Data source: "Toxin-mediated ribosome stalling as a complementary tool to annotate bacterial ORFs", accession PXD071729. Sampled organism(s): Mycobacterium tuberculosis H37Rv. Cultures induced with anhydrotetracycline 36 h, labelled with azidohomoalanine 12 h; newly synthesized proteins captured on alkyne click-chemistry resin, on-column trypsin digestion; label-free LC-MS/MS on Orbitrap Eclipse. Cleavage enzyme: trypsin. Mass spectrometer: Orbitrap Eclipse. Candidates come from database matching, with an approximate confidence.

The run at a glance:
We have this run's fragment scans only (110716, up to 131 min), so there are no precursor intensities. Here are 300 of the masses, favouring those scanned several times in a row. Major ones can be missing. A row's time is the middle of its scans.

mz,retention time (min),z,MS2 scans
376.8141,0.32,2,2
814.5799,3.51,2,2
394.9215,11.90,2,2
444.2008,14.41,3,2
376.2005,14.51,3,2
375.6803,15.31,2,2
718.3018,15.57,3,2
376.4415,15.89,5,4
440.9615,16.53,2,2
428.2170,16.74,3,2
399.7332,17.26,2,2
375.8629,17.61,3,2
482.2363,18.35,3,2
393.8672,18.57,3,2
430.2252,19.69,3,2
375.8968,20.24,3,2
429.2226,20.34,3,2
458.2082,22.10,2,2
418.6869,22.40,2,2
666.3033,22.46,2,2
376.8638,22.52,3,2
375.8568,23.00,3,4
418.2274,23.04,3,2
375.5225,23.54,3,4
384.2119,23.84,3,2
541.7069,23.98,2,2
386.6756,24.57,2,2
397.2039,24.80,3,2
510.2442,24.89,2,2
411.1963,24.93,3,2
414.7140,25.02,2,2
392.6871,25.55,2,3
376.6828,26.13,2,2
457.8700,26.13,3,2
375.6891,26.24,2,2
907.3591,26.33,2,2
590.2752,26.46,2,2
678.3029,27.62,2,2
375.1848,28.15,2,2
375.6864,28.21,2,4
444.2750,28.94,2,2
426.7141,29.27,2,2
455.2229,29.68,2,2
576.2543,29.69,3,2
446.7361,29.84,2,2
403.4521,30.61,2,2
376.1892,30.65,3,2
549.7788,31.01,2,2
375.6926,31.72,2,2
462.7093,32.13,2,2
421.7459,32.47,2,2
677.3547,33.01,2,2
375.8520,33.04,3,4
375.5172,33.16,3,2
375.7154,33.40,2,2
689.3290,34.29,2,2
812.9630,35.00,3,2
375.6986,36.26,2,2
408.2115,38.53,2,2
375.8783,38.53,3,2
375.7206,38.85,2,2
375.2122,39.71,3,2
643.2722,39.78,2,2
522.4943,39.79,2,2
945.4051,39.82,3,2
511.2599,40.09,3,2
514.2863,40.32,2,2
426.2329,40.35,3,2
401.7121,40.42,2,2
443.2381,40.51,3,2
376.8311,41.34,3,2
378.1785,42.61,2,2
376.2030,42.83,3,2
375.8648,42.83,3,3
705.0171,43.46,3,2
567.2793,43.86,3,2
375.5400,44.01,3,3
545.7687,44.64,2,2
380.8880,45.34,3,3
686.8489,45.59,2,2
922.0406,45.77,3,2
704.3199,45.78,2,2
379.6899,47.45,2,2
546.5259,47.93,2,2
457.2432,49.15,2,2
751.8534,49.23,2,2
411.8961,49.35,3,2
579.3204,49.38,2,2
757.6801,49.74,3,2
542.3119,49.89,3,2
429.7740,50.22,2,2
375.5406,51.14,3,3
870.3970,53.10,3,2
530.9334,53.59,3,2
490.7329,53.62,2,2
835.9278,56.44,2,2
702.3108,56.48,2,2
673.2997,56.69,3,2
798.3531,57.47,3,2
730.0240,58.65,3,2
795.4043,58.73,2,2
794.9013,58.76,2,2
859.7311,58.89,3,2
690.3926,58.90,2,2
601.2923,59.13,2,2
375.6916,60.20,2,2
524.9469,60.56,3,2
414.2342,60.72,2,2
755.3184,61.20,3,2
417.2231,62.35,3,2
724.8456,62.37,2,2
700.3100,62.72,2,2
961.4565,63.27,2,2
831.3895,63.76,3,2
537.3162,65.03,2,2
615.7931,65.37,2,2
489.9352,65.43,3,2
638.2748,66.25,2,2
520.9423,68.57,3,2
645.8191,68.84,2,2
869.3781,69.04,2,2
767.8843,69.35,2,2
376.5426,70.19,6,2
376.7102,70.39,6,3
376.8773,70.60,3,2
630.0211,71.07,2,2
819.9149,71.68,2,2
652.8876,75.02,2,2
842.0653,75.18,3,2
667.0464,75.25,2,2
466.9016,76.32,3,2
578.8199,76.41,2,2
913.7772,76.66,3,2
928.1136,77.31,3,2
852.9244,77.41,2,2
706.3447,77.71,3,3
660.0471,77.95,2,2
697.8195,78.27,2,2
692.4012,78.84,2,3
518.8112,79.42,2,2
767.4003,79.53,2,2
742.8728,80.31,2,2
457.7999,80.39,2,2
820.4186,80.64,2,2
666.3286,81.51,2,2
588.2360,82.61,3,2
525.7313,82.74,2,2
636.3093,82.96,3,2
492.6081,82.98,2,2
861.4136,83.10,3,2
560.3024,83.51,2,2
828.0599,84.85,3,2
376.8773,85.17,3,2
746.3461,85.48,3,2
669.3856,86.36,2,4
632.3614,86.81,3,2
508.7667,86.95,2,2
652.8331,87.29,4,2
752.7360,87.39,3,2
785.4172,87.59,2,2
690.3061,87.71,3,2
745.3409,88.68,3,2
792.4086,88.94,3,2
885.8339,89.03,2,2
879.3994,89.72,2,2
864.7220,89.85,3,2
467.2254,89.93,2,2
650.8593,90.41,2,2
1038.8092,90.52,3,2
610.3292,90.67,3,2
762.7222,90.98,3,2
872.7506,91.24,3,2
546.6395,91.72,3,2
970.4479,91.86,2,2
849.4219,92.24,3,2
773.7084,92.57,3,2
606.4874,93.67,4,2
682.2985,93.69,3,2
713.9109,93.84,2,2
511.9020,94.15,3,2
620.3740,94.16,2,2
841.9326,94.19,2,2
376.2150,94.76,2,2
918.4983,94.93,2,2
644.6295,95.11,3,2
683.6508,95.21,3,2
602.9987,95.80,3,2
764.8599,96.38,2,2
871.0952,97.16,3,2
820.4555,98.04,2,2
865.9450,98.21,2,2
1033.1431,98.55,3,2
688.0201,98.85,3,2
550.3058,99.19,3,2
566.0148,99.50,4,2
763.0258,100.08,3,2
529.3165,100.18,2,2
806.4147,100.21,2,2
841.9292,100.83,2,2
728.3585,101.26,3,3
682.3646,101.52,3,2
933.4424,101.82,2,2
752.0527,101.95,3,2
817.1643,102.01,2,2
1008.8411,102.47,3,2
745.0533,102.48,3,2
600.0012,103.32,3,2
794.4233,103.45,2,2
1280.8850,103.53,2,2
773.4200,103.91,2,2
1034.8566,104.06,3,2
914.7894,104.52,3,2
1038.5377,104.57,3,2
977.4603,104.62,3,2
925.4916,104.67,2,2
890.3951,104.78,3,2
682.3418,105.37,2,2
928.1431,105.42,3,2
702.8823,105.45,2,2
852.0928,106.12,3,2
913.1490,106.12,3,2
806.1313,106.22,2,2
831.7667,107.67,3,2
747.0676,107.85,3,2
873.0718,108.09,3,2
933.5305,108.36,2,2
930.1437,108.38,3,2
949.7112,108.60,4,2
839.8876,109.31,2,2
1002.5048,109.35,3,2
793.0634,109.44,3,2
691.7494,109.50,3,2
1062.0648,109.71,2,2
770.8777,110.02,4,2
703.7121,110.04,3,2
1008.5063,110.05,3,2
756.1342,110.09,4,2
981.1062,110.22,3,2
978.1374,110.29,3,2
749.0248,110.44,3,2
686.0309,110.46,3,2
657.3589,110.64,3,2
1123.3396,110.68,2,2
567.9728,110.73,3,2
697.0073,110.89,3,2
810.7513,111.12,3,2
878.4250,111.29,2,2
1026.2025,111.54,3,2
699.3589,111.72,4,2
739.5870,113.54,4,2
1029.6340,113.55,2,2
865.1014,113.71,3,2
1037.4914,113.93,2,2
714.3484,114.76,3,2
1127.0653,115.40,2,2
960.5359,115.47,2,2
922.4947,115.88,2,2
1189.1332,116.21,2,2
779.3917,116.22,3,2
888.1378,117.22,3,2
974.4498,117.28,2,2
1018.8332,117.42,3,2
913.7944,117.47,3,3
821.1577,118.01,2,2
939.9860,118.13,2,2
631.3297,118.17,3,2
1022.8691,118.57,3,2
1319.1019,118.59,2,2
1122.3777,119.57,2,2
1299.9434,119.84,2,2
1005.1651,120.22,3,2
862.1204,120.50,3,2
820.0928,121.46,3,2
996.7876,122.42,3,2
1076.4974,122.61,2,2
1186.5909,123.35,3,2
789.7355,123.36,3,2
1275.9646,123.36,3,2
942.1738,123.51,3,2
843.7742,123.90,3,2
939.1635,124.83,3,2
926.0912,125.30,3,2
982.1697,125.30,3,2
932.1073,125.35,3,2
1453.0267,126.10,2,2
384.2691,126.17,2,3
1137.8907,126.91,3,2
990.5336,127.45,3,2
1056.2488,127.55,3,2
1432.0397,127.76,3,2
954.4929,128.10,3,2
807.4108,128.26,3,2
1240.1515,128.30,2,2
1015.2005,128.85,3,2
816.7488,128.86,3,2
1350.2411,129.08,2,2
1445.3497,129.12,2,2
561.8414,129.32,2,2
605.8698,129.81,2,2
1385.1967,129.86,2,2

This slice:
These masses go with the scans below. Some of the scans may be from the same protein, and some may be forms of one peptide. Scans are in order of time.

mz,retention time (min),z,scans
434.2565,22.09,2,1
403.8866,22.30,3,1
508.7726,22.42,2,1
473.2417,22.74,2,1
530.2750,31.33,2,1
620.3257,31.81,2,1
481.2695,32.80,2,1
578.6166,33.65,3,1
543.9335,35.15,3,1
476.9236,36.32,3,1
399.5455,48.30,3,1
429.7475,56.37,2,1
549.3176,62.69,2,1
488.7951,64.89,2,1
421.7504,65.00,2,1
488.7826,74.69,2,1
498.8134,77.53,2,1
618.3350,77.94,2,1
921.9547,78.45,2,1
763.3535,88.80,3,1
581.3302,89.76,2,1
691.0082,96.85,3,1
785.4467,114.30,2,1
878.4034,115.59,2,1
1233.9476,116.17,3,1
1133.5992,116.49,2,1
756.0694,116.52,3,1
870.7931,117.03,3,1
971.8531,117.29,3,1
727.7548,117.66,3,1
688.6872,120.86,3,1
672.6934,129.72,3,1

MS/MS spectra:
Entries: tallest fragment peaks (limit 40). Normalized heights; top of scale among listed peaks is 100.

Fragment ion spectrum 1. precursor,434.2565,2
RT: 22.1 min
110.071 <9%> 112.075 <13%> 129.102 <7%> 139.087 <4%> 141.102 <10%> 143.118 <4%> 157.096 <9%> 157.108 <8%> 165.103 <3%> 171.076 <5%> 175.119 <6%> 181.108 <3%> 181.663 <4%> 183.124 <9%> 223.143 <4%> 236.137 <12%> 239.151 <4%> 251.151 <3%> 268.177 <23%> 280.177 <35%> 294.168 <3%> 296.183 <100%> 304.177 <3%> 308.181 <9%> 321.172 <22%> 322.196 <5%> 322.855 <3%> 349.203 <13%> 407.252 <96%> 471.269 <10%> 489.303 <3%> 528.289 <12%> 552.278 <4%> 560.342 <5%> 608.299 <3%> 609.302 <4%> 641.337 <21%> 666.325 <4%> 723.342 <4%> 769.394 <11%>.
Leading candidate: AVHALQTK
Certainty: 90%
Protein: PhoH-like protein (Rv2368c, P9WIA3)
Assigned peaks:
imm. H 110.071
y1-H2O 129.102
a2 143.118
a3 280.177
y6++ 349.203
y4 489.303
y5 560.342

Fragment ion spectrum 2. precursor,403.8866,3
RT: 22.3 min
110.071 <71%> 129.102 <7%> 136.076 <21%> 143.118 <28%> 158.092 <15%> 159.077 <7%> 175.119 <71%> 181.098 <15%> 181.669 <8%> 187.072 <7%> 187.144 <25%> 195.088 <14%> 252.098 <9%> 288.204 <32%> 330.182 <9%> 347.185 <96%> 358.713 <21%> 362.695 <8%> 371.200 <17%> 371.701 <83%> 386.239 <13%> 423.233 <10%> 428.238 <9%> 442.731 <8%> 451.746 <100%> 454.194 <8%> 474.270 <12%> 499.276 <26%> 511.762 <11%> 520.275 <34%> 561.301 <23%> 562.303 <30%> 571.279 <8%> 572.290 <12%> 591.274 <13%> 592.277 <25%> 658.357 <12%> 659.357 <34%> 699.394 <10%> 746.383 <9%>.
Leading candidate: AVHGESLANRR
Certainty: 99%
Protein: Possible transcriptional regulatory protein (Probably MarR-family) (Rv0042c, P71699)
Assigned peaks:
imm. H 110.071
a2 143.118
y1-NH3 158.092
internal GE-CO 159.077
y1 175.119
internal GE 187.072
internal HG 195.088
b4-H2O 347.185
y6++ 358.713
y7++ 423.233
y3-NH3 428.238
y8++ 451.746
y4-NH3 499.276
y9-NH3++ 511.762
y9++ 520.275
y10-NH3++ 561.301
y6-NH3 699.394

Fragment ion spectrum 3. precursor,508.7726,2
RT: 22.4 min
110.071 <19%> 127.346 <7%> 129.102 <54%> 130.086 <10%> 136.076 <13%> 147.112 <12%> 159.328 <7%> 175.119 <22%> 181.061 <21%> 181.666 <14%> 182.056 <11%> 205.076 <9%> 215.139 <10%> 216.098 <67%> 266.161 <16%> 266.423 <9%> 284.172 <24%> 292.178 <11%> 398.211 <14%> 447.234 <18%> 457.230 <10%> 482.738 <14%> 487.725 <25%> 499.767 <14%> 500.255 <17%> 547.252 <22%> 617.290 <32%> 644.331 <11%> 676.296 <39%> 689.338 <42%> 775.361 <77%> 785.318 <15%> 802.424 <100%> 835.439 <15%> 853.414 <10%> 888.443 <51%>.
Leading candidate: KLVEGEEGR
Certainty: 99%
Assigned peaks:
y1 175.119
parent-H2O++ 499.767
parent-NH3++ 500.255
y5 547.252
y6 676.296
y7 775.361
y8 888.443

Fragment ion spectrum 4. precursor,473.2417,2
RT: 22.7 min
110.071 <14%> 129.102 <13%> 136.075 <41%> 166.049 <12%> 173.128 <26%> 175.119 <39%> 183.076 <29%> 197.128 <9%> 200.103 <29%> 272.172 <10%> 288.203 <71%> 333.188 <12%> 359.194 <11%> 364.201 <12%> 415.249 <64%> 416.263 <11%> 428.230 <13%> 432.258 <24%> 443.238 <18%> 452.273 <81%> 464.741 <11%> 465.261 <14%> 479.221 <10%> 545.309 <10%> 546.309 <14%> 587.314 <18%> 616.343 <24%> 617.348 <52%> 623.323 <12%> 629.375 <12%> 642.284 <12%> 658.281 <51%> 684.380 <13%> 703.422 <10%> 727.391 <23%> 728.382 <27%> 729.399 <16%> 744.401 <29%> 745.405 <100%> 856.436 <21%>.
Leading candidate: SRDPSDLR
Certainty: 90%
Protein: Possible transcriptional regulatory protein (Probably MarR-family) (Rv0042c, P71699)
Assigned peaks:
y1 175.119
y2 288.203
y5 587.314
b6 658.281

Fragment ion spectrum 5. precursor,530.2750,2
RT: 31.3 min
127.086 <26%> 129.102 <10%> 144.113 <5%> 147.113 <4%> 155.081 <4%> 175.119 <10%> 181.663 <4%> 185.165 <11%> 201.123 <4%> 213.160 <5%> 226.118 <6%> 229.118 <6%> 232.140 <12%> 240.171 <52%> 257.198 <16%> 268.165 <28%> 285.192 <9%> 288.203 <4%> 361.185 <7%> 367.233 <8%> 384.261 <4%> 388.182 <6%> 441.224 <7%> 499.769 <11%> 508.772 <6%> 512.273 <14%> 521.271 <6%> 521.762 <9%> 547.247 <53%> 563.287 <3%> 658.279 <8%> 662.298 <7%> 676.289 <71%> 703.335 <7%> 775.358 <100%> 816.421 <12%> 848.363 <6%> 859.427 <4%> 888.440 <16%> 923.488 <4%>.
Compared with scan 3, this peptide measures about 43.00 Da heavier. Recurring here: that scan's y1, y5, y6, y7 and y8.
Leading candidate: K[Carbamyl]LVEGEEGR
Certainty: 80%
Close rivals: [Carbamyl]-KLVEGEEGR [10%]
Localization is not certain.
Assigned peaks, assuming the first:
a1 144.113
y1 175.119
internal LV-CO 185.165
internal VE-CO 201.123
internal LV 213.160
internal VE 229.118
y2 232.140
a2 257.198
b2-NH3 268.165
b2 285.192
y3 361.185
b3-NH3 367.233
b3 384.261
y7++ 388.182
parent-H2O++ 521.271
parent-NH3++ 521.762
y5 547.247
y6-H2O 658.279
y6 676.289
y7 775.358
y8 888.440

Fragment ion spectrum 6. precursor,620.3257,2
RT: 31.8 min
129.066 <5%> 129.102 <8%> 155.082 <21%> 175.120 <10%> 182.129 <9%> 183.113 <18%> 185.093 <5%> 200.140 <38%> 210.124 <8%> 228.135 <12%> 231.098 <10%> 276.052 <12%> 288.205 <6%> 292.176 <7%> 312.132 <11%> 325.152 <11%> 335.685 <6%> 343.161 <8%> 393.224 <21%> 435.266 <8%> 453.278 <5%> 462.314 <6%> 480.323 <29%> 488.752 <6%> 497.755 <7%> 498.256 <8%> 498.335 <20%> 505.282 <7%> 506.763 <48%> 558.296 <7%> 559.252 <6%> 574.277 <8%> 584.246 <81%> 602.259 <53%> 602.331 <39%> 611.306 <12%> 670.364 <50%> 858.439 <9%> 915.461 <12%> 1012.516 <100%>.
Leading candidate: QVPGSTPAAAGAGR
Certainty: 90%
Protein: Probable transmembrane protein (Rv1234, O50451)
Assigned peaks:
internal AG 129.066
internal PG 155.082
y1 175.120
a2 200.140
b2-H2O 210.124
b2 228.135
y8++ 335.685
internal PGST 343.161
y12-H2O++ 497.755
y12-NH3++ 498.256
y12++ 506.763
y8 670.364
y10 858.439
y11 915.461
y12 1012.516

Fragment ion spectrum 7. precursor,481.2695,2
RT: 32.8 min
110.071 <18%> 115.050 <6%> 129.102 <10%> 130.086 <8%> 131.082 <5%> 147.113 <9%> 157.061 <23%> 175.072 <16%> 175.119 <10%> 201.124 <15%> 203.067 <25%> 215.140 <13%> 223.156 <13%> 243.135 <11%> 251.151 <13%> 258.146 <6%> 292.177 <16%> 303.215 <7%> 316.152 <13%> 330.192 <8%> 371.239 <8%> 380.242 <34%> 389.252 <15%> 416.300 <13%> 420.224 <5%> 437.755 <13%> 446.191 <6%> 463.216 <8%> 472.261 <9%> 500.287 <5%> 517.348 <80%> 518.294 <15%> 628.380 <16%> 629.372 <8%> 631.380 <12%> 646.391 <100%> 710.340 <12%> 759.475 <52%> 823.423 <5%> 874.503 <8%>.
Leading candidate: SDLETLRK
Certainty: 99%
Protein: Possible transcriptional regulatory protein (Probably MarR-family) (Rv0042c, P71699)
Assigned peaks:
y1-H2O 129.102
y1-NH3 130.086
y1 147.113
a2 175.072
b2 203.067
internal TL 215.140
internal LE 243.135
y2 303.215
b3 316.152
y6-H2O++ 371.239
y6++ 380.242
y3 416.300
y7++ 437.755
parent-H2O++ 472.261
internal ETLR 500.287
y4 517.348
y5-H2O 628.380
y5 646.391
y6 759.475
y7 874.503

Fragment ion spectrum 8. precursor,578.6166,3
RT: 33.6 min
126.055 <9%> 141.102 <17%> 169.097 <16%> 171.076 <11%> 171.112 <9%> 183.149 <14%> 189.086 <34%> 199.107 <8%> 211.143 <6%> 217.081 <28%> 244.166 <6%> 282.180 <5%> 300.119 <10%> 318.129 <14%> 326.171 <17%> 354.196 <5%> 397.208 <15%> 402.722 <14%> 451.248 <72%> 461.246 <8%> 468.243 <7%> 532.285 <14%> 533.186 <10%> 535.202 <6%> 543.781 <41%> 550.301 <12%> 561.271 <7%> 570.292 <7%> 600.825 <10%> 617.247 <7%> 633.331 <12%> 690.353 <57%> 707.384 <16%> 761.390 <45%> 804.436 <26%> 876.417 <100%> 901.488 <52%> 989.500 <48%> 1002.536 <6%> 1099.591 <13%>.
Leading candidate: SETSETPTPPPHQTPK
Certainty: 99%
Protein: Conserved hypothetical proline rich protein (Rv3706c, I6X849)
Assigned peaks:
internal TP-CO 171.112
a2 189.086
internal TP 199.107
b2 217.081
y2 244.166
b3-H2O 300.119
b3 318.129
y6++ 354.196
y7++ 402.722
y8++ 451.248
y10++ 550.301
y11++ 600.825
b6-H2O 617.247
y6-NH3 690.353
y6 707.384
y7 804.436
y8 901.488
y9 1002.536
y10 1099.591
Apparently also in the isolation window: APIDAGTAASQR (2+), giving b2 169.097, b3 282.180, b4 397.208, y4 461.246, b5 468.243, y5 532.285, y6 633.331, y8 761.390, y9 876.417, y10 989.500

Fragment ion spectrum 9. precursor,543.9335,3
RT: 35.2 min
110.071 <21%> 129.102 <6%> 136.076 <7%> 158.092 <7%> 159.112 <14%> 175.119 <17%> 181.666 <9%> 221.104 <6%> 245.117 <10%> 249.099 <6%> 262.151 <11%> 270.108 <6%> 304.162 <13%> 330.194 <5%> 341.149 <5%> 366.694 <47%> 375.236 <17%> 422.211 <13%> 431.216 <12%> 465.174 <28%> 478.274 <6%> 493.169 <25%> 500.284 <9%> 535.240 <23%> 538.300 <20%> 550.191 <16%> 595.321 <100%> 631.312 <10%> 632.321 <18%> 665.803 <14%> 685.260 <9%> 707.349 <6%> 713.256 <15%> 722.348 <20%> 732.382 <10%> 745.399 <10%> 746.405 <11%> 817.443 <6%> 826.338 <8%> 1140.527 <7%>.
Leading candidate: SVLAENSGREPADER
Certainty: 90%
Protein: ECF RNA polymerase sigma factor SigG (sigG, P9WGG5)
Assigned peaks:
y1-NH3 158.092
a2 159.112
y1 175.119
y2 304.162
y12++ 665.803
y13++ 722.348

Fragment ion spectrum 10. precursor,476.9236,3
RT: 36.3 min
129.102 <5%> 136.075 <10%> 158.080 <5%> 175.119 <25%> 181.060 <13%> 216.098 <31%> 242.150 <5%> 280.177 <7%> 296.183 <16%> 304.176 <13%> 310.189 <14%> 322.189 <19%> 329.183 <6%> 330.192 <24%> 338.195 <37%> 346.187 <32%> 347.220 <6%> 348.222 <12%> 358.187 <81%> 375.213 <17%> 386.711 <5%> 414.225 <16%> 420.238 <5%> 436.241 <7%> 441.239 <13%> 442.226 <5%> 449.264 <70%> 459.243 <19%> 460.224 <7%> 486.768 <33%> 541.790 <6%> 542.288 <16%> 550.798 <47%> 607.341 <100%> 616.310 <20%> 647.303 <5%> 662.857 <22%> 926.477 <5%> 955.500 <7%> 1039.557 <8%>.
Leading candidate: SQLQTVRPSAADR
Certainty: 99%
Protein: ECF RNA polymerase sigma factor SigG (sigG, P9WGG5)
Assigned peaks:
y1 175.119
b2 216.098
internal QL 242.150
b3 329.183
y7++ 386.711
y8++ 436.241
y9++ 486.768
y10-H2O++ 541.790
y10-NH3++ 542.288
y10++ 550.798
y11++ 607.341
y6 616.310
y12-NH3++ 662.857
y9-NH3 955.500

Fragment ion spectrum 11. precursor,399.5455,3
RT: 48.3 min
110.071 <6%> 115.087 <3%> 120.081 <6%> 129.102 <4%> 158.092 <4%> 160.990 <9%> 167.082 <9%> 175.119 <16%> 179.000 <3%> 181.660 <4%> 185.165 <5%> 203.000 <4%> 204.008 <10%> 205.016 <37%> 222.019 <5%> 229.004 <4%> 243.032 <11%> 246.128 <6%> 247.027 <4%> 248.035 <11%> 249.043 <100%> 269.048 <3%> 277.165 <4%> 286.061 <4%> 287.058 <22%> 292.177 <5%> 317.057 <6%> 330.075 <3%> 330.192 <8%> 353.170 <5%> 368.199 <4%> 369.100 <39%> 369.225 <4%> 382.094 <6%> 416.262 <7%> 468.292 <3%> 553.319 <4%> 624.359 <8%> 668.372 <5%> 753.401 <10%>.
Leading candidate: AC[Carbamidomethyl]LVEAHLQR
Certainty: 99%
Protein: Bifunctional aminodeoxychorismate lyase / D-amino acid transaminase (Rv0812, Q79FW0)
Assigned peaks:
imm. H 110.071
y1-NH3 158.092
y1 175.119
y4++ 277.165
y6-H2O++ 368.199
y3 416.262
y4 553.319
y5 624.359
y6 753.401

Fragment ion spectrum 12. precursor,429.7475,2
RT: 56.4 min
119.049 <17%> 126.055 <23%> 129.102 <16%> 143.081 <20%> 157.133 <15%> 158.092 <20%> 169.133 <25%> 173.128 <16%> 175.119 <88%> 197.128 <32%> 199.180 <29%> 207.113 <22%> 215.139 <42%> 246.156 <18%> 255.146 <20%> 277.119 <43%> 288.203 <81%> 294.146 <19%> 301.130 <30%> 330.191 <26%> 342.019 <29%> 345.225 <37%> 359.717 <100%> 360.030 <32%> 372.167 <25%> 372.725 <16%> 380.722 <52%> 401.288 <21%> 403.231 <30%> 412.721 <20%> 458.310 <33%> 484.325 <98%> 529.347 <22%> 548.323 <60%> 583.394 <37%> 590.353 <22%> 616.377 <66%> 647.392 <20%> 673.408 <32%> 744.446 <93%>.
Leading candidate: NPVM[Oxidation]LIR
Certainty: 99%
Protein: Cytochrome bc1 complex Rieske iron-sulfur subunit (qcrA, P9WH23)
Assigned peaks:
y1-NH3 158.092
y1 175.119
y2 288.203
b3-NH3 294.146
y6++ 372.725
y3 401.288
y4-CH4SO 484.325
y4 548.323
y5-CH4SO 583.394
y5 647.392
y6 744.446

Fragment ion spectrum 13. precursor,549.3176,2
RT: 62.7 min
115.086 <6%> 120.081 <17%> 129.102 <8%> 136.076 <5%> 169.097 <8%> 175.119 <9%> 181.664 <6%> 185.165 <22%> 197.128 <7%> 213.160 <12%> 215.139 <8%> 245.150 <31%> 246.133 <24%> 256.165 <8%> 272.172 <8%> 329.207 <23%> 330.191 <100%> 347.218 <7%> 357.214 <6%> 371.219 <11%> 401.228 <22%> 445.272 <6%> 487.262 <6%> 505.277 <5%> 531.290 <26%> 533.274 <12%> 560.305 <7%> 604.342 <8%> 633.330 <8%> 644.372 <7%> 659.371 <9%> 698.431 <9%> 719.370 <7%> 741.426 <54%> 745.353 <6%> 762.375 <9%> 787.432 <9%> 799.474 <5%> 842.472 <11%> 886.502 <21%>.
Leading candidate: AALTPLVQER
Certainty: 99%
Protein: Possible conserved transmembrane protein (Rv0513, O33358)
Assigned peaks:
a2 115.086
y1 175.119
b3 256.165
b4 357.214
y6++ 371.219
y4 531.290
y5 644.372
y6 741.426
y7 842.472

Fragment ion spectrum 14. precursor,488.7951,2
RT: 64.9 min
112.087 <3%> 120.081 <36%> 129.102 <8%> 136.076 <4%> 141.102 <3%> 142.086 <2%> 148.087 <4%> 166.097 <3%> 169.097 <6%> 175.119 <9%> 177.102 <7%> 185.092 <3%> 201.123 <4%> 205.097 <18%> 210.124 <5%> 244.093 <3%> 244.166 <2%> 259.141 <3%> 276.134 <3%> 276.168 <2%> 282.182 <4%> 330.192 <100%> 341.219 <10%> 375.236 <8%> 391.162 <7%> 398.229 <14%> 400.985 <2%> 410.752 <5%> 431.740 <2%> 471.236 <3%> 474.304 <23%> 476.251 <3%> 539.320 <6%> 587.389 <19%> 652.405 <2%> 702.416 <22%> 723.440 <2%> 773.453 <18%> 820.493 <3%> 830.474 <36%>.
Leading candidate: GVPALPTPPK
Certainty: 99%
Protein: Probable transmembrane protein (Rv1234, O50451)
Assigned peaks:
a2 129.102
y2 244.166
y3 341.219
y8++ 410.752
y5 539.320
y6 652.405
y7 723.440
y8 820.493
b9 830.474
Apparently also in the isolation window: FGADIVVTR (2+), giving y1 175.119, b2 205.097, b3 276.134, y2 276.168, y3 375.236, b4 391.162, y4 474.304, y5 587.389, y6 702.416, y7 773.453

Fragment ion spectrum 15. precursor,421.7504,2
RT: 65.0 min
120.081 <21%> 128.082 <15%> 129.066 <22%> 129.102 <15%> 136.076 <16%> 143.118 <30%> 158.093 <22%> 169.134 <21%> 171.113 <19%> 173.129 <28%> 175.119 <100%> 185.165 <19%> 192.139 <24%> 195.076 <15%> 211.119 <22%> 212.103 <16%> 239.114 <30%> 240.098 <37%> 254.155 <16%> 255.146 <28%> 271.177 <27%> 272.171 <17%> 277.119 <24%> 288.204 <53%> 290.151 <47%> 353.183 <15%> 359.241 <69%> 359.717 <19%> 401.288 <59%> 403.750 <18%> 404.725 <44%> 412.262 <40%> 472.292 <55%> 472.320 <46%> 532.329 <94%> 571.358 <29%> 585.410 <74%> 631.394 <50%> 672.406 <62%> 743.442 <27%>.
Compared with scan 12, the neutral mass is about 15.99 Da lighter. Shared peaks include that scan's y1, y2 and y3. Shifted by that mass: scan 12's y4 to 532.329, y5 to 631.394.
Leading candidate: NPVMLIR
Certainty: 99%
Protein: Cytochrome bc1 complex Rieske iron-sulfur subunit (qcrA, P9WH23)
Assigned peaks:
y1-NH3 158.093
y1 175.119
b2-NH3 195.076
b2 212.103
y2-NH3 271.177
y2 288.204
y3 401.288
y4 532.329
y5 631.394

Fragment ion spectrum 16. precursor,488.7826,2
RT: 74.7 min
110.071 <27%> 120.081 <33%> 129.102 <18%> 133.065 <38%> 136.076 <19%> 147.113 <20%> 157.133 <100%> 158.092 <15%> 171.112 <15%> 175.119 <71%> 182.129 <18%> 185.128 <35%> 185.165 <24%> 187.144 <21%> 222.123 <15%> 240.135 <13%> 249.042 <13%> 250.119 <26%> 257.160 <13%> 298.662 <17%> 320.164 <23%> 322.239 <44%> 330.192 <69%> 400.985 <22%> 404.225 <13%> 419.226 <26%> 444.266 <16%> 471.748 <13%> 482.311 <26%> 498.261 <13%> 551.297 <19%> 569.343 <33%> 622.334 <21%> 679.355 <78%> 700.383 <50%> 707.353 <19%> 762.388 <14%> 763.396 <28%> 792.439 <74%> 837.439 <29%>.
Leading candidate: AILGAFASAR
Certainty: 99%
Protein: Probable arabinosyltransferase B (embB, P9WNL7)
Assigned peaks:
imm. F 120.081
a2 157.133
y1-NH3 158.092
internal LG 171.112
y1 175.119
b2 185.128
y4 404.225
y9-H2O++ 444.266
y5 551.297
y6 622.334
y7 679.355
y8 792.439
Apparently also in the isolation window: LADAVSAHMSPPLR (3+), giving y4 482.311, y5 569.343, y6 700.383, y7 837.439

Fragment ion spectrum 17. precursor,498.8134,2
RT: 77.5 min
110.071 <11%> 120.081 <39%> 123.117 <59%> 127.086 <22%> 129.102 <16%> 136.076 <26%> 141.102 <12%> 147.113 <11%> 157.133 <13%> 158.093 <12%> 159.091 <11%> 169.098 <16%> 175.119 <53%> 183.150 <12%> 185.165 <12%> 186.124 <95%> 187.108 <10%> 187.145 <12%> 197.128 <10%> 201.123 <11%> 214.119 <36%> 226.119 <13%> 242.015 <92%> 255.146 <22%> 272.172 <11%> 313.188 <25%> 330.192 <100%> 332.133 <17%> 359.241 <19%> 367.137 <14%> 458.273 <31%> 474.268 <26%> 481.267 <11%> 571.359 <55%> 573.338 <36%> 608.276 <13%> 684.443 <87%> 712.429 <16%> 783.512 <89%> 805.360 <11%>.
Leading candidate: NVVILSVPR
Certainty: 99%
Protein: Probable arabinosyltransferase B (embB, P9WNL7)
Assigned peaks:
y1-NH3 158.093
internal SV-H2O 169.098
y1 175.119
a2 186.124
internal SV 187.108
internal VP 197.128
internal LS 201.123
b2 214.119
y2-NH3 255.146
y2 272.172
b3 313.188
y4 458.273
y5 571.359
y6 684.443
y7 783.512

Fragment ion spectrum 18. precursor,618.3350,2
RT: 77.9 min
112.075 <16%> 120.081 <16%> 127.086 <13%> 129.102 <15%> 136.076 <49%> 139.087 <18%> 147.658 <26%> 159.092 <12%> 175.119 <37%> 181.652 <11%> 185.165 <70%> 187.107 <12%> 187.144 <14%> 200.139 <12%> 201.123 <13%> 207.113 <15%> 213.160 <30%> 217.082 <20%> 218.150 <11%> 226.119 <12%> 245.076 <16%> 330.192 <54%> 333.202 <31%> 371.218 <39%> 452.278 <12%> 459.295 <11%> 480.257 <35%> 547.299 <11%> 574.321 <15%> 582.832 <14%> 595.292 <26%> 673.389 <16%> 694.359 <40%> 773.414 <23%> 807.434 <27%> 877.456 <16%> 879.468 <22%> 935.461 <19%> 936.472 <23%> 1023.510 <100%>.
Leading candidate: LVSEIVDAYAR
Certainty: 99%
Protein: PhoH-like protein (Rv2368c, P9WIA3)
Assigned peaks:
imm. Y 136.076
y1 175.119
a2 185.165
internal VS 187.107
b2 213.160
internal SE 217.082
y4 480.257
y6 694.359
y7 807.434
y8 936.472
y9 1023.510

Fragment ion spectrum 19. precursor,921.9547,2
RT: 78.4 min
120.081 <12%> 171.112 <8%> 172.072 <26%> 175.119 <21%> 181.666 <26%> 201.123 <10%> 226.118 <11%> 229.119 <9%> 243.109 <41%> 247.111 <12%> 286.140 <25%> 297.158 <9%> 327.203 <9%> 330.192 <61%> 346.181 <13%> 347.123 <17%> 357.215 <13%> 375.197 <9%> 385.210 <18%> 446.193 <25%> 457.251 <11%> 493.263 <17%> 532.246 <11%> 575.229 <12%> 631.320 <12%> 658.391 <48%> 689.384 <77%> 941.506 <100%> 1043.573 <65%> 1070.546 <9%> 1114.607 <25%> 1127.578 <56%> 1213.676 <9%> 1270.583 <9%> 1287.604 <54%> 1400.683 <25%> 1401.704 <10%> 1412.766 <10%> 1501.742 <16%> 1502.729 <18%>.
Leading candidate: GNAVTLC[Carbamidomethyl]GEPADVALAER
Certainty: 99%
Protein: PhoH-like protein (Rv2368c, P9WIA3)
Assigned peaks:
b2 172.072
y1 175.119
internal VT 201.123
b3 243.109
y3 375.197
y6 658.391
y9 941.506
y10 1070.546
y11 1127.578
y12-NH3 1270.583
y12 1287.604
y13 1400.683
y14 1501.742
Apparently also in the isolation window: VADVVM[Oxidation]VAPGSIPVTTSGK (2+), giving b2 171.112, b3 286.140, b4 385.210, y5 493.263, y7 689.384, y11 1043.573, y12 1114.607, y13 1213.676

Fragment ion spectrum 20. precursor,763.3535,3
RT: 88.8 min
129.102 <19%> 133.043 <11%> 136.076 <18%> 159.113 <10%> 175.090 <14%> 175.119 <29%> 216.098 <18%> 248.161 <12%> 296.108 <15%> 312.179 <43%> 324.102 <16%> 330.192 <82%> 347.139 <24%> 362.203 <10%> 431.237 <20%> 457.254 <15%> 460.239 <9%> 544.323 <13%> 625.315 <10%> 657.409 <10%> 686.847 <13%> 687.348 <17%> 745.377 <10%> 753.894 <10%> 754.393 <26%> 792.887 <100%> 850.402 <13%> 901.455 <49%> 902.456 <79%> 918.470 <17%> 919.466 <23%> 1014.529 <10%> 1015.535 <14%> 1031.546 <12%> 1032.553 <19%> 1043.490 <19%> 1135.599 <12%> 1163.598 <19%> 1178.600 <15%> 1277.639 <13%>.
Leading candidate: MASGELDPDELAEDEANGLRR
Certainty: 90%
Protein: Putative S-adenosyl-L-methionine-dependent methyltransferase Rv0731c (Rv0731c, P9WFI5)
Assigned peaks:
a2 175.090
y1 175.119
internal ASG 216.098
b4 347.139
y12++ 686.847
y12++ 13C 687.348
y14++ 792.887
y15++ 850.402
y19++ 1043.490

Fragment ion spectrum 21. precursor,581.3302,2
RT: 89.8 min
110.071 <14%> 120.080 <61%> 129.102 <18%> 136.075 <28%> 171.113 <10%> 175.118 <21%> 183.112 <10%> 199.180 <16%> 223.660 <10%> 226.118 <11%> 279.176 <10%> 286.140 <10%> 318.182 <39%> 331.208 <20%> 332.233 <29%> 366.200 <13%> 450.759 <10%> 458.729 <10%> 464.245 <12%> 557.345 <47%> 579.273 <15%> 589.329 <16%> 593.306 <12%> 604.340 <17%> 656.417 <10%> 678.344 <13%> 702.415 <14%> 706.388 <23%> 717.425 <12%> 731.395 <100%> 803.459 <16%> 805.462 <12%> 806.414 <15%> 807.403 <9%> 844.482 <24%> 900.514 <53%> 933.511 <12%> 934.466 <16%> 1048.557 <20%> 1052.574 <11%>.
Leading candidate: LGFLPGTLSEK
Certainty: 90%
Protein: PhoH-like protein (Rv2368c, P9WIA3)
Assigned peaks:
imm. F 120.080
y1-H2O 129.102
b2 171.113
b3 318.182
y7++ 366.200
y7 731.395
y8 844.482
y10 1048.557

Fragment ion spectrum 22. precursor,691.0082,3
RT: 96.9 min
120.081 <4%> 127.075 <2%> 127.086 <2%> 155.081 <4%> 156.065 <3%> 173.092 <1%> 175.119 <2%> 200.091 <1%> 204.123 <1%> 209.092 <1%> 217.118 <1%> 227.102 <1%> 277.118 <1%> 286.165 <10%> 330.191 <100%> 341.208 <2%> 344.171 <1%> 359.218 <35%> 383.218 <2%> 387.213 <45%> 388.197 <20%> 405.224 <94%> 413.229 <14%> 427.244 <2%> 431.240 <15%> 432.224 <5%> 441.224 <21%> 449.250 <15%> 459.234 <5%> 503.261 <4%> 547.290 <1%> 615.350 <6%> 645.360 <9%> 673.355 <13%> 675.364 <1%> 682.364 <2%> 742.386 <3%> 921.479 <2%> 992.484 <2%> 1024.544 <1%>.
Leading candidate: ADSEFTAPEVTQLAEGLHR
Certainty: 60%
Protein: Possible transcriptional regulatory protein (Probably MarR-family) (Rv0042c, P71699), if the peptide is right
Assigned peaks:
imm. F 120.081
y1 175.119
y12++ 675.364
y6 682.364
y9 1024.544

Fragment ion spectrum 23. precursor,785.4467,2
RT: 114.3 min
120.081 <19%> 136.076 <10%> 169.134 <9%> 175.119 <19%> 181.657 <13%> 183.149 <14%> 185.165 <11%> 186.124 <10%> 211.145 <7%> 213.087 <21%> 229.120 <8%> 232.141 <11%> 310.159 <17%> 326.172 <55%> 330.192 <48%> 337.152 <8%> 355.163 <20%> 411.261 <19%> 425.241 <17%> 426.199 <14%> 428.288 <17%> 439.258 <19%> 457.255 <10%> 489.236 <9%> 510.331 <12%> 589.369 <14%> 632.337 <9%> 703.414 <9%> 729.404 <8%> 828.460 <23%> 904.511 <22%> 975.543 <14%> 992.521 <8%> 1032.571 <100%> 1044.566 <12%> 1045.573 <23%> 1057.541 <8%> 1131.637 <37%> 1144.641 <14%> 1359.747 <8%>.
Leading candidate: LPDLVGASLDSLLTR
Certainty: 99%
Protein: Serine acetyltransferase (cysE, P95231)
Assigned peaks:
y1 175.119
a2 183.149
b2 211.145
internal PD 213.087
internal DL 229.120
b3 326.172
a4 411.261
internal PDLV 425.241
b4 439.258
y5 589.369
y8 904.511
y9 975.543
y10 1032.571
y11 1131.637
y13 1359.747

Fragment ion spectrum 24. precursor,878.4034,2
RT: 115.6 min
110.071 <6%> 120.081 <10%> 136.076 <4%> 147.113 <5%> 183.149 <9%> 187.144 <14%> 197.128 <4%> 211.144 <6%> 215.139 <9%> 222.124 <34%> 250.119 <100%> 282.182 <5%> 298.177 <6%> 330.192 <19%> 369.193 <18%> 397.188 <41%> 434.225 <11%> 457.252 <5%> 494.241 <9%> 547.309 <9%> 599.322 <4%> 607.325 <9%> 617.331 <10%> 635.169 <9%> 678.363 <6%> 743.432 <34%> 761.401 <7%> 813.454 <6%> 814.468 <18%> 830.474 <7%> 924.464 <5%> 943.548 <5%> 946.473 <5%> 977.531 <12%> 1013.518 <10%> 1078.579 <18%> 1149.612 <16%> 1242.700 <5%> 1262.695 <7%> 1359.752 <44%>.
Leading candidate: GQESFNFGEFFAFTK
Certainty: 60%
Protein: Cytochrome bc1 complex Rieske iron-sulfur subunit (qcrA, P9WH23), if the peptide is right
Assigned peaks:
imm. F 120.081
y1 147.113
y8 946.473

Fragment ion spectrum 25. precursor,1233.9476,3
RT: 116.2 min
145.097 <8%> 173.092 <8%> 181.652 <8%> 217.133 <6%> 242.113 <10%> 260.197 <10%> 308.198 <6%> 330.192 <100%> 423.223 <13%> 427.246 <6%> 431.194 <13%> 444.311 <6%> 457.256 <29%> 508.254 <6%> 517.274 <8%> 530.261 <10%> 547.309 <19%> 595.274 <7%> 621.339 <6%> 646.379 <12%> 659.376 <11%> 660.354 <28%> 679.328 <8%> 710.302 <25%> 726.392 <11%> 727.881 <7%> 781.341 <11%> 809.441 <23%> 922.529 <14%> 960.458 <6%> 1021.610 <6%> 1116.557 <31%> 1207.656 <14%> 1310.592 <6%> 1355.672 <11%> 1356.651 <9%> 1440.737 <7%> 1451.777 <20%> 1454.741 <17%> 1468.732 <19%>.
Leading candidate: TASASTTDLLAEHGLPPIDGDDAPFGEVIYVSAELK
Certainty: 90%
Protein: Putative S-adenosyl-L-methionine-dependent methyltransferase Rv0731c (Rv0731c, P9WFI5)
Assigned peaks:
a2 145.097
b2 173.092
b3-H2O 242.113
y2 260.197
internal LPP 308.198
internal PPID 423.223
internal DAPF 431.194
internal PFGEV 530.261
y5 547.309
internal PPIDGD 595.274
y6 646.379
y13++ 726.392
y7 809.441
y8 922.529
y21++ 1116.557
y11 1207.656
a15 1440.737
y13 1451.777
b15 1468.732

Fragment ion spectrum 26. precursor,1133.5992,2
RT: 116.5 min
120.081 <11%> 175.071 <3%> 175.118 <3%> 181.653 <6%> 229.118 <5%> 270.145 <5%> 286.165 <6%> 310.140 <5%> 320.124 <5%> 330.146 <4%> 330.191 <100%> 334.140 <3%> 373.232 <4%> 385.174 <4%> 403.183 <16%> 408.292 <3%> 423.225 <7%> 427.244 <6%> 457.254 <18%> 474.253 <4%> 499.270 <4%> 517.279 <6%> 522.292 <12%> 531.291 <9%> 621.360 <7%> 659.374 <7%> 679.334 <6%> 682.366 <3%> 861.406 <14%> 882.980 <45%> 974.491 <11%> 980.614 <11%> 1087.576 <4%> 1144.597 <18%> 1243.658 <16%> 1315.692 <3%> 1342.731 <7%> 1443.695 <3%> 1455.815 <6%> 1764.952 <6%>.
Leading candidate: SSIDVPPDLVVGLLGSADENLR
Certainty: 99%
Protein: PhoH-like protein (Rv2368c, P9WIA3)
Assigned peaks:
b2 175.071
y1 175.118
internal ID 229.118
b3-H2O 270.145
internal PPD 310.140
b4-H2O 385.174
b4 403.183
internal PPDL 423.225
internal PPDLV 522.292
y4 531.291
internal PPDLVV 621.360
y8 861.406
y17++ 882.980
y9 974.491
y10 1087.576
y11 1144.597
y12 1243.658
y13 1342.731
y14 1455.815
y17 1764.952

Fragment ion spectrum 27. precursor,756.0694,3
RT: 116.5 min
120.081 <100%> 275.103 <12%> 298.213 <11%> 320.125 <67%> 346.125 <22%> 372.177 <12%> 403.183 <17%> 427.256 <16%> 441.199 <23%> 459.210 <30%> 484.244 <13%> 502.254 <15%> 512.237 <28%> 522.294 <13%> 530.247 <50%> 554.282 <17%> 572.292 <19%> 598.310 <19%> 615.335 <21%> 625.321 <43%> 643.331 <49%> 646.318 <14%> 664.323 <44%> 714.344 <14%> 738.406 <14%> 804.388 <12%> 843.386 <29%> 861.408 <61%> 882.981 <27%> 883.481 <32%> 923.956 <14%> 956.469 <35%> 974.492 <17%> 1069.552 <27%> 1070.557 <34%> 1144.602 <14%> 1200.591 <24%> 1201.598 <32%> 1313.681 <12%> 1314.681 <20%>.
The same neutral mass as scan 26, in a different charge state and at about the same time. Recurring here: scan 26's b4, y8, y9, y11 and y17++.
Leading candidate: SSIDVPPDLVVGLLGSADENLR
Certainty: 90%
Protein: PhoH-like protein (Rv2368c, P9WIA3)
Assigned peaks:
b4 403.183
internal DLVV 427.256
b5-H2O 484.244
b5 502.254
internal PPDLV 522.294
y5 646.318
y7 804.388
y8 861.408
y17++ 882.981
y17++ 13C 883.481
y9 974.492
y10-NH3 1070.557
y11 1144.602
Apparently also in the isolation window: DGFVFGEAGALMLIETEEHAK (3+), giving b3 320.125, y6 714.344, y7 843.386, y8 956.469, y9 1069.552, y10 1200.591, y11 1313.681

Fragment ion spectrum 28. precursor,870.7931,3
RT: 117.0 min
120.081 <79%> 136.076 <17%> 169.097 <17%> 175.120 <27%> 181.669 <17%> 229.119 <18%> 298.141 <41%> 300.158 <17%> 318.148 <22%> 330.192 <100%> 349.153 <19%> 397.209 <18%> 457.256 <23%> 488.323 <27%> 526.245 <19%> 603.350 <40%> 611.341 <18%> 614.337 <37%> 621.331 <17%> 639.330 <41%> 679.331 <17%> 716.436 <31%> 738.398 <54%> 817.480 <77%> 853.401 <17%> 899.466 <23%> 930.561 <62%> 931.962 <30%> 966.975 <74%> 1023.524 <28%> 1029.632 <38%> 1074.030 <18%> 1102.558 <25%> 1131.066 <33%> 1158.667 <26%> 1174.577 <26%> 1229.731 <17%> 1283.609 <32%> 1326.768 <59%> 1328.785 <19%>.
Leading candidate: HSVAMLVGTGNESPAEVLTLDILSR as its M+1 isotope
Certainty: 99%
Protein: PhoH-like protein (Rv2368c, P9WIA3)
Assigned peaks:
internal PA 169.097
y1 175.120
internal EV 229.119
internal PAE 298.141
internal AEV 300.158
internal PAEV 397.209
y4 488.323
b5 526.245
y5 603.350
internal PAEVLT 611.341
b6 639.330
y6 716.436
b7 738.398
y7 817.480
y17-NH3++ 899.466
y8 930.561
y9 1029.632
y10 1158.667
b13 1283.609
y12 1326.768

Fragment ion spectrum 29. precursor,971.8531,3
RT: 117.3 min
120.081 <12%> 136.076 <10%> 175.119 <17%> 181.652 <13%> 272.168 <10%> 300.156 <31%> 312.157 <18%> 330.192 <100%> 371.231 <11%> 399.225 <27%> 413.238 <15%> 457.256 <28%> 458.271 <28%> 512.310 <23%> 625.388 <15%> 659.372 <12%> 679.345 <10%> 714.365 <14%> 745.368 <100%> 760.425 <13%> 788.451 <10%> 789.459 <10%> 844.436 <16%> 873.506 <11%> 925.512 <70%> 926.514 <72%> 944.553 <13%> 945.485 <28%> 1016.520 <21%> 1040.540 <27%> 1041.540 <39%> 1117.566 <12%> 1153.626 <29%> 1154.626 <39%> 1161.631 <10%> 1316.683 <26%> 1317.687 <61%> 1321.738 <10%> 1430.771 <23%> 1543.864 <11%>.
Leading candidate: GQLGSVTAPLISLTPVDFTATVPC[Carbamidomethyl]DVVR
Certainty: 90%
Protein: Probable arabinosyltransferase B (embB, P9WNL7)
Assigned peaks:
imm. F 120.081
y1 175.119
internal PVD 312.157
y6 745.368
y7 844.436
y8 945.485
y9 1016.520
y10 1117.566
b14-NH3 1321.738
Apparently also in the isolation window: ADLVLLYIDPAALDSPVR (2+), giving b3 300.156, b4 399.225, y4 458.271, b5 512.310, b6 625.388, b7 788.451, y9 925.512, y10 1040.540, y11 1153.626, y12 1316.683

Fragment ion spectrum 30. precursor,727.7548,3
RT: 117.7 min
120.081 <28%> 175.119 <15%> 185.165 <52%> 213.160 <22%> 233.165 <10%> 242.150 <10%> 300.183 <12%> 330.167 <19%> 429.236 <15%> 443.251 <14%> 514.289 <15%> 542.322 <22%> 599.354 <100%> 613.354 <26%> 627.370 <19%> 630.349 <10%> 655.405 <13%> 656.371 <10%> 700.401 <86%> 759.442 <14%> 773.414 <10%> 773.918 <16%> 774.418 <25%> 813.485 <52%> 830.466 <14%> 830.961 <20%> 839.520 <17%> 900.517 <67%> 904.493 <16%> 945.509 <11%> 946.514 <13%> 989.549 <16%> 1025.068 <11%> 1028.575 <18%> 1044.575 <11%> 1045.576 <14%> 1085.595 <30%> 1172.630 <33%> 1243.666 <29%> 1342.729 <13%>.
Leading candidate: VISELIAIVASGQSLTPEVVR
Certainty: 99%
Protein: PhoH-like protein (Rv2368c, P9WIA3)
Assigned peaks:
y1 175.119
a2 185.165
b2 213.160
y5++ 300.183
internal ISE 330.167
b4 429.236
internal ISEL 443.251
b5 542.322
y5 599.354
b6 655.405
y6 700.401
y7 813.485
b8 839.520
y8 900.517
y9 1028.575
y10 1085.595
y11 1172.630
y12 1243.666
y13 1342.729

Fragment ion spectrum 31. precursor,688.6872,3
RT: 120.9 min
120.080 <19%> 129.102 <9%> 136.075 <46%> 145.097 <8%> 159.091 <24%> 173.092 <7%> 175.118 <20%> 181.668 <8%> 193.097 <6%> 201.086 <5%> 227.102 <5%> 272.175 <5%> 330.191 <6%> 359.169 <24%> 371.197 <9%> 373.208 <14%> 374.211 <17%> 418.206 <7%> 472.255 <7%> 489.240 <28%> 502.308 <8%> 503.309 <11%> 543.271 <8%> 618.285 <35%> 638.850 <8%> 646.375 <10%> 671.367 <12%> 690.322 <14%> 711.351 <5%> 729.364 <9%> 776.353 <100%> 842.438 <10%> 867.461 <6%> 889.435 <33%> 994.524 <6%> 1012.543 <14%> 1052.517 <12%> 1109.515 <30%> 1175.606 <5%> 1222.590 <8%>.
Leading candidate: TAWIAEGLLGYLSAEAQDR
Certainty: 99%
Protein: Putative S-adenosyl-L-methionine-dependent methyltransferase Rv0731c (Rv0731c, P9WFI5)
Assigned peaks:
imm. Y 136.075
a2 145.097
imm. W 159.091
b2 173.092
y1 175.118
internal AE 201.086
b3 359.169
y3 418.206
b4 472.255
y4 489.240
y5 618.285
b7-H2O 711.351
b7 729.364
y7 776.353
b8 842.438
y8 889.435
b10-H2O 994.524
b10 1012.543
y10 1109.515
b11 1175.606
y11 1222.590

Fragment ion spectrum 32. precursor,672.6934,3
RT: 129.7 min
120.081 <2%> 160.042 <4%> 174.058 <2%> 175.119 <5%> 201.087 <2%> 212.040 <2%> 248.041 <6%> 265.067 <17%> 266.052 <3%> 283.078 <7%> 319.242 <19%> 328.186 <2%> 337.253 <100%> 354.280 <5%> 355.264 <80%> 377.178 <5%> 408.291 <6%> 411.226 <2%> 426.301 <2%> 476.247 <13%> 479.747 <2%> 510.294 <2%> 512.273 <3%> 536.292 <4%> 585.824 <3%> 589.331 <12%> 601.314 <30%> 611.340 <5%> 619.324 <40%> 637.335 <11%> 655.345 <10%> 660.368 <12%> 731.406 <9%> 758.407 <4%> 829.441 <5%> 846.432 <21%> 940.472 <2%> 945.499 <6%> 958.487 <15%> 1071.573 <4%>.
Leading candidate: TPIAEVFAELVDAAIVSDR
Certainty: 99%
Protein: Bifunctional aminodeoxychorismate lyase / D-amino acid transaminase (Rv0812, Q79FW0)
Assigned peaks:
imm. F 120.081
y1 175.119
internal LVD 328.186
y3 377.178
internal PIAE 411.226
y4 476.247
internal PIAEV 510.294
b5 512.273
y5 589.331
b6 611.340
y6 660.368
y7 731.406
b7 758.407
b8 829.441
y8 846.432
b9-H2O 940.472
y9 945.499
b9 958.487
b10 1071.573

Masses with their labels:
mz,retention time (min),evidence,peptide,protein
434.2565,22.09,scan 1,AVHALQTK,Rv2368c
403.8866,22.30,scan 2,AVHGESLANRR,Possible transcriptional regulatory protein (Probably MarR-family) (P71699)
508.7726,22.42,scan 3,KLVEGEEGR,-
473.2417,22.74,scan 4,SRDPSDLR,Possible transcriptional regulatory protein (Probably MarR-family) (P71699)
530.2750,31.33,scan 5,K[Carbamyl]LVEGEEGR (site uncertain),-
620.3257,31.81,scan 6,QVPGSTPAAAGAGR,Probable transmembrane protein (O50451)
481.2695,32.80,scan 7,SDLETLRK,Possible transcriptional regulatory protein (Probably MarR-family) (P71699)
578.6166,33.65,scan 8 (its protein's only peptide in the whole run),SETSETPTPPPHQTPK,Conserved hypothetical proline rich protein (I6X849) (rests on one peptide)
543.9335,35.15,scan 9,SVLAENSGREPADER,sigG
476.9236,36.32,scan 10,SQLQTVRPSAADR,sigG
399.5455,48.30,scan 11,AC[Carbamidomethyl]LVEAHLQR,Rv0812
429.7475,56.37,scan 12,NPVM[Oxidation]LIR,qcrA
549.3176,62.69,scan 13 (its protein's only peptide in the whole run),AALTPLVQER,Possible conserved transmembrane protein (O33358) (rests on one peptide)
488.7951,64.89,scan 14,GVPALPTPPK,Probable transmembrane protein (O50451)
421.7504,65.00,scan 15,NPVMLIR,qcrA
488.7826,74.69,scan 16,AILGAFASAR,embB
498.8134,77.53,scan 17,NVVILSVPR,embB
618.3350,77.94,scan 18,LVSEIVDAYAR,Rv2368c
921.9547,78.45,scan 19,GNAVTLC[Carbamidomethyl]GEPADVALAER,Rv2368c
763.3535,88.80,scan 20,MASGELDPDELAEDEANGLRR,Rv0731c
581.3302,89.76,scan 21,LGFLPGTLSEK,Rv2368c
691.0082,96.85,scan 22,ADSEFTAPEVTQLAEGLHR (uncertain),"Possible transcriptional regulatory protein (Probably MarR-family) (P71699), if the peptide is right"
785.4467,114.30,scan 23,LPDLVGASLDSLLTR,cysE
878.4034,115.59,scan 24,GQESFNFGEFFAFTK (uncertain),"qcrA, if the peptide is right"
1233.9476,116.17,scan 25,TASASTTDLLAEHGLPPIDGDDAPFGEVIYVSAELK,Rv0731c
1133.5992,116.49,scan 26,SSIDVPPDLVVGLLGSADENLR,Rv2368c
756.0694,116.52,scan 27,SSIDVPPDLVVGLLGSADENLR,Rv2368c
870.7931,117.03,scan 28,HSVAMLVGTGNESPAEVLTLDILSR as its M+1 isotope,Rv2368c
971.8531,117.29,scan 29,GQLGSVTAPLISLTPVDFTATVPC[Carbamidomethyl]DVVR,embB
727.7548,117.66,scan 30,VISELIAIVASGQSLTPEVVR,Rv2368c
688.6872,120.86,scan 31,TAWIAEGLLGYLSAEAQDR,Rv0731c
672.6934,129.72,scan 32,TPIAEVFAELVDAAIVSDR,Rv0812

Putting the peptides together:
- Scans 1, 18, 19, 21, 26, 27, 28 and 30: 7 peptides of PhoH-like protein (Rv2368c, P9WIA3). These scans cover residues 23-44, 58-121, 164-171, 189-199 and 320-330 of its 352 residues.
- Scans 2, 4 and 7: 3 peptides of Possible transcriptional regulatory protein (Probably MarR-family) (Rv0042c, P71699). These scans cover residues 132-139, 151-161 and 174-181 of its 208 residues. Scan 22 may belong here too.
- Scans 6 and 14: 2 peptides of Probable transmembrane protein (Rv1234, O50451). These scans cover residues 9-22 and 24-33 of its 175 residues.
- Scans 9 and 10: 2 peptides of ECF RNA polymerase sigma factor SigG (sigG, P9WGG5). These scans cover residues 40-54 and 230-242 of its 370 residues.
- Scans 11 and 32: 2 peptides of Bifunctional aminodeoxychorismate lyase / D-amino acid transaminase (Rv0812, Q79FW0). These scans cover residues 41-50 and 271-289 of its 289 residues.
- Scans 16, 17 and 29: 3 peptides of Probable arabinosyltransferase B (embB, P9WNL7). These scans cover residues 15-24, 62-89 and 129-137 of its 1098 residues.
- Scans 20, 25 and 31: 3 peptides of Putative S-adenosyl-L-methionine-dependent methyltransferase Rv0731c (Rv0731c, P9WFI5). These scans cover residues 62-82, 184-202 and 276-311 of its 318 residues.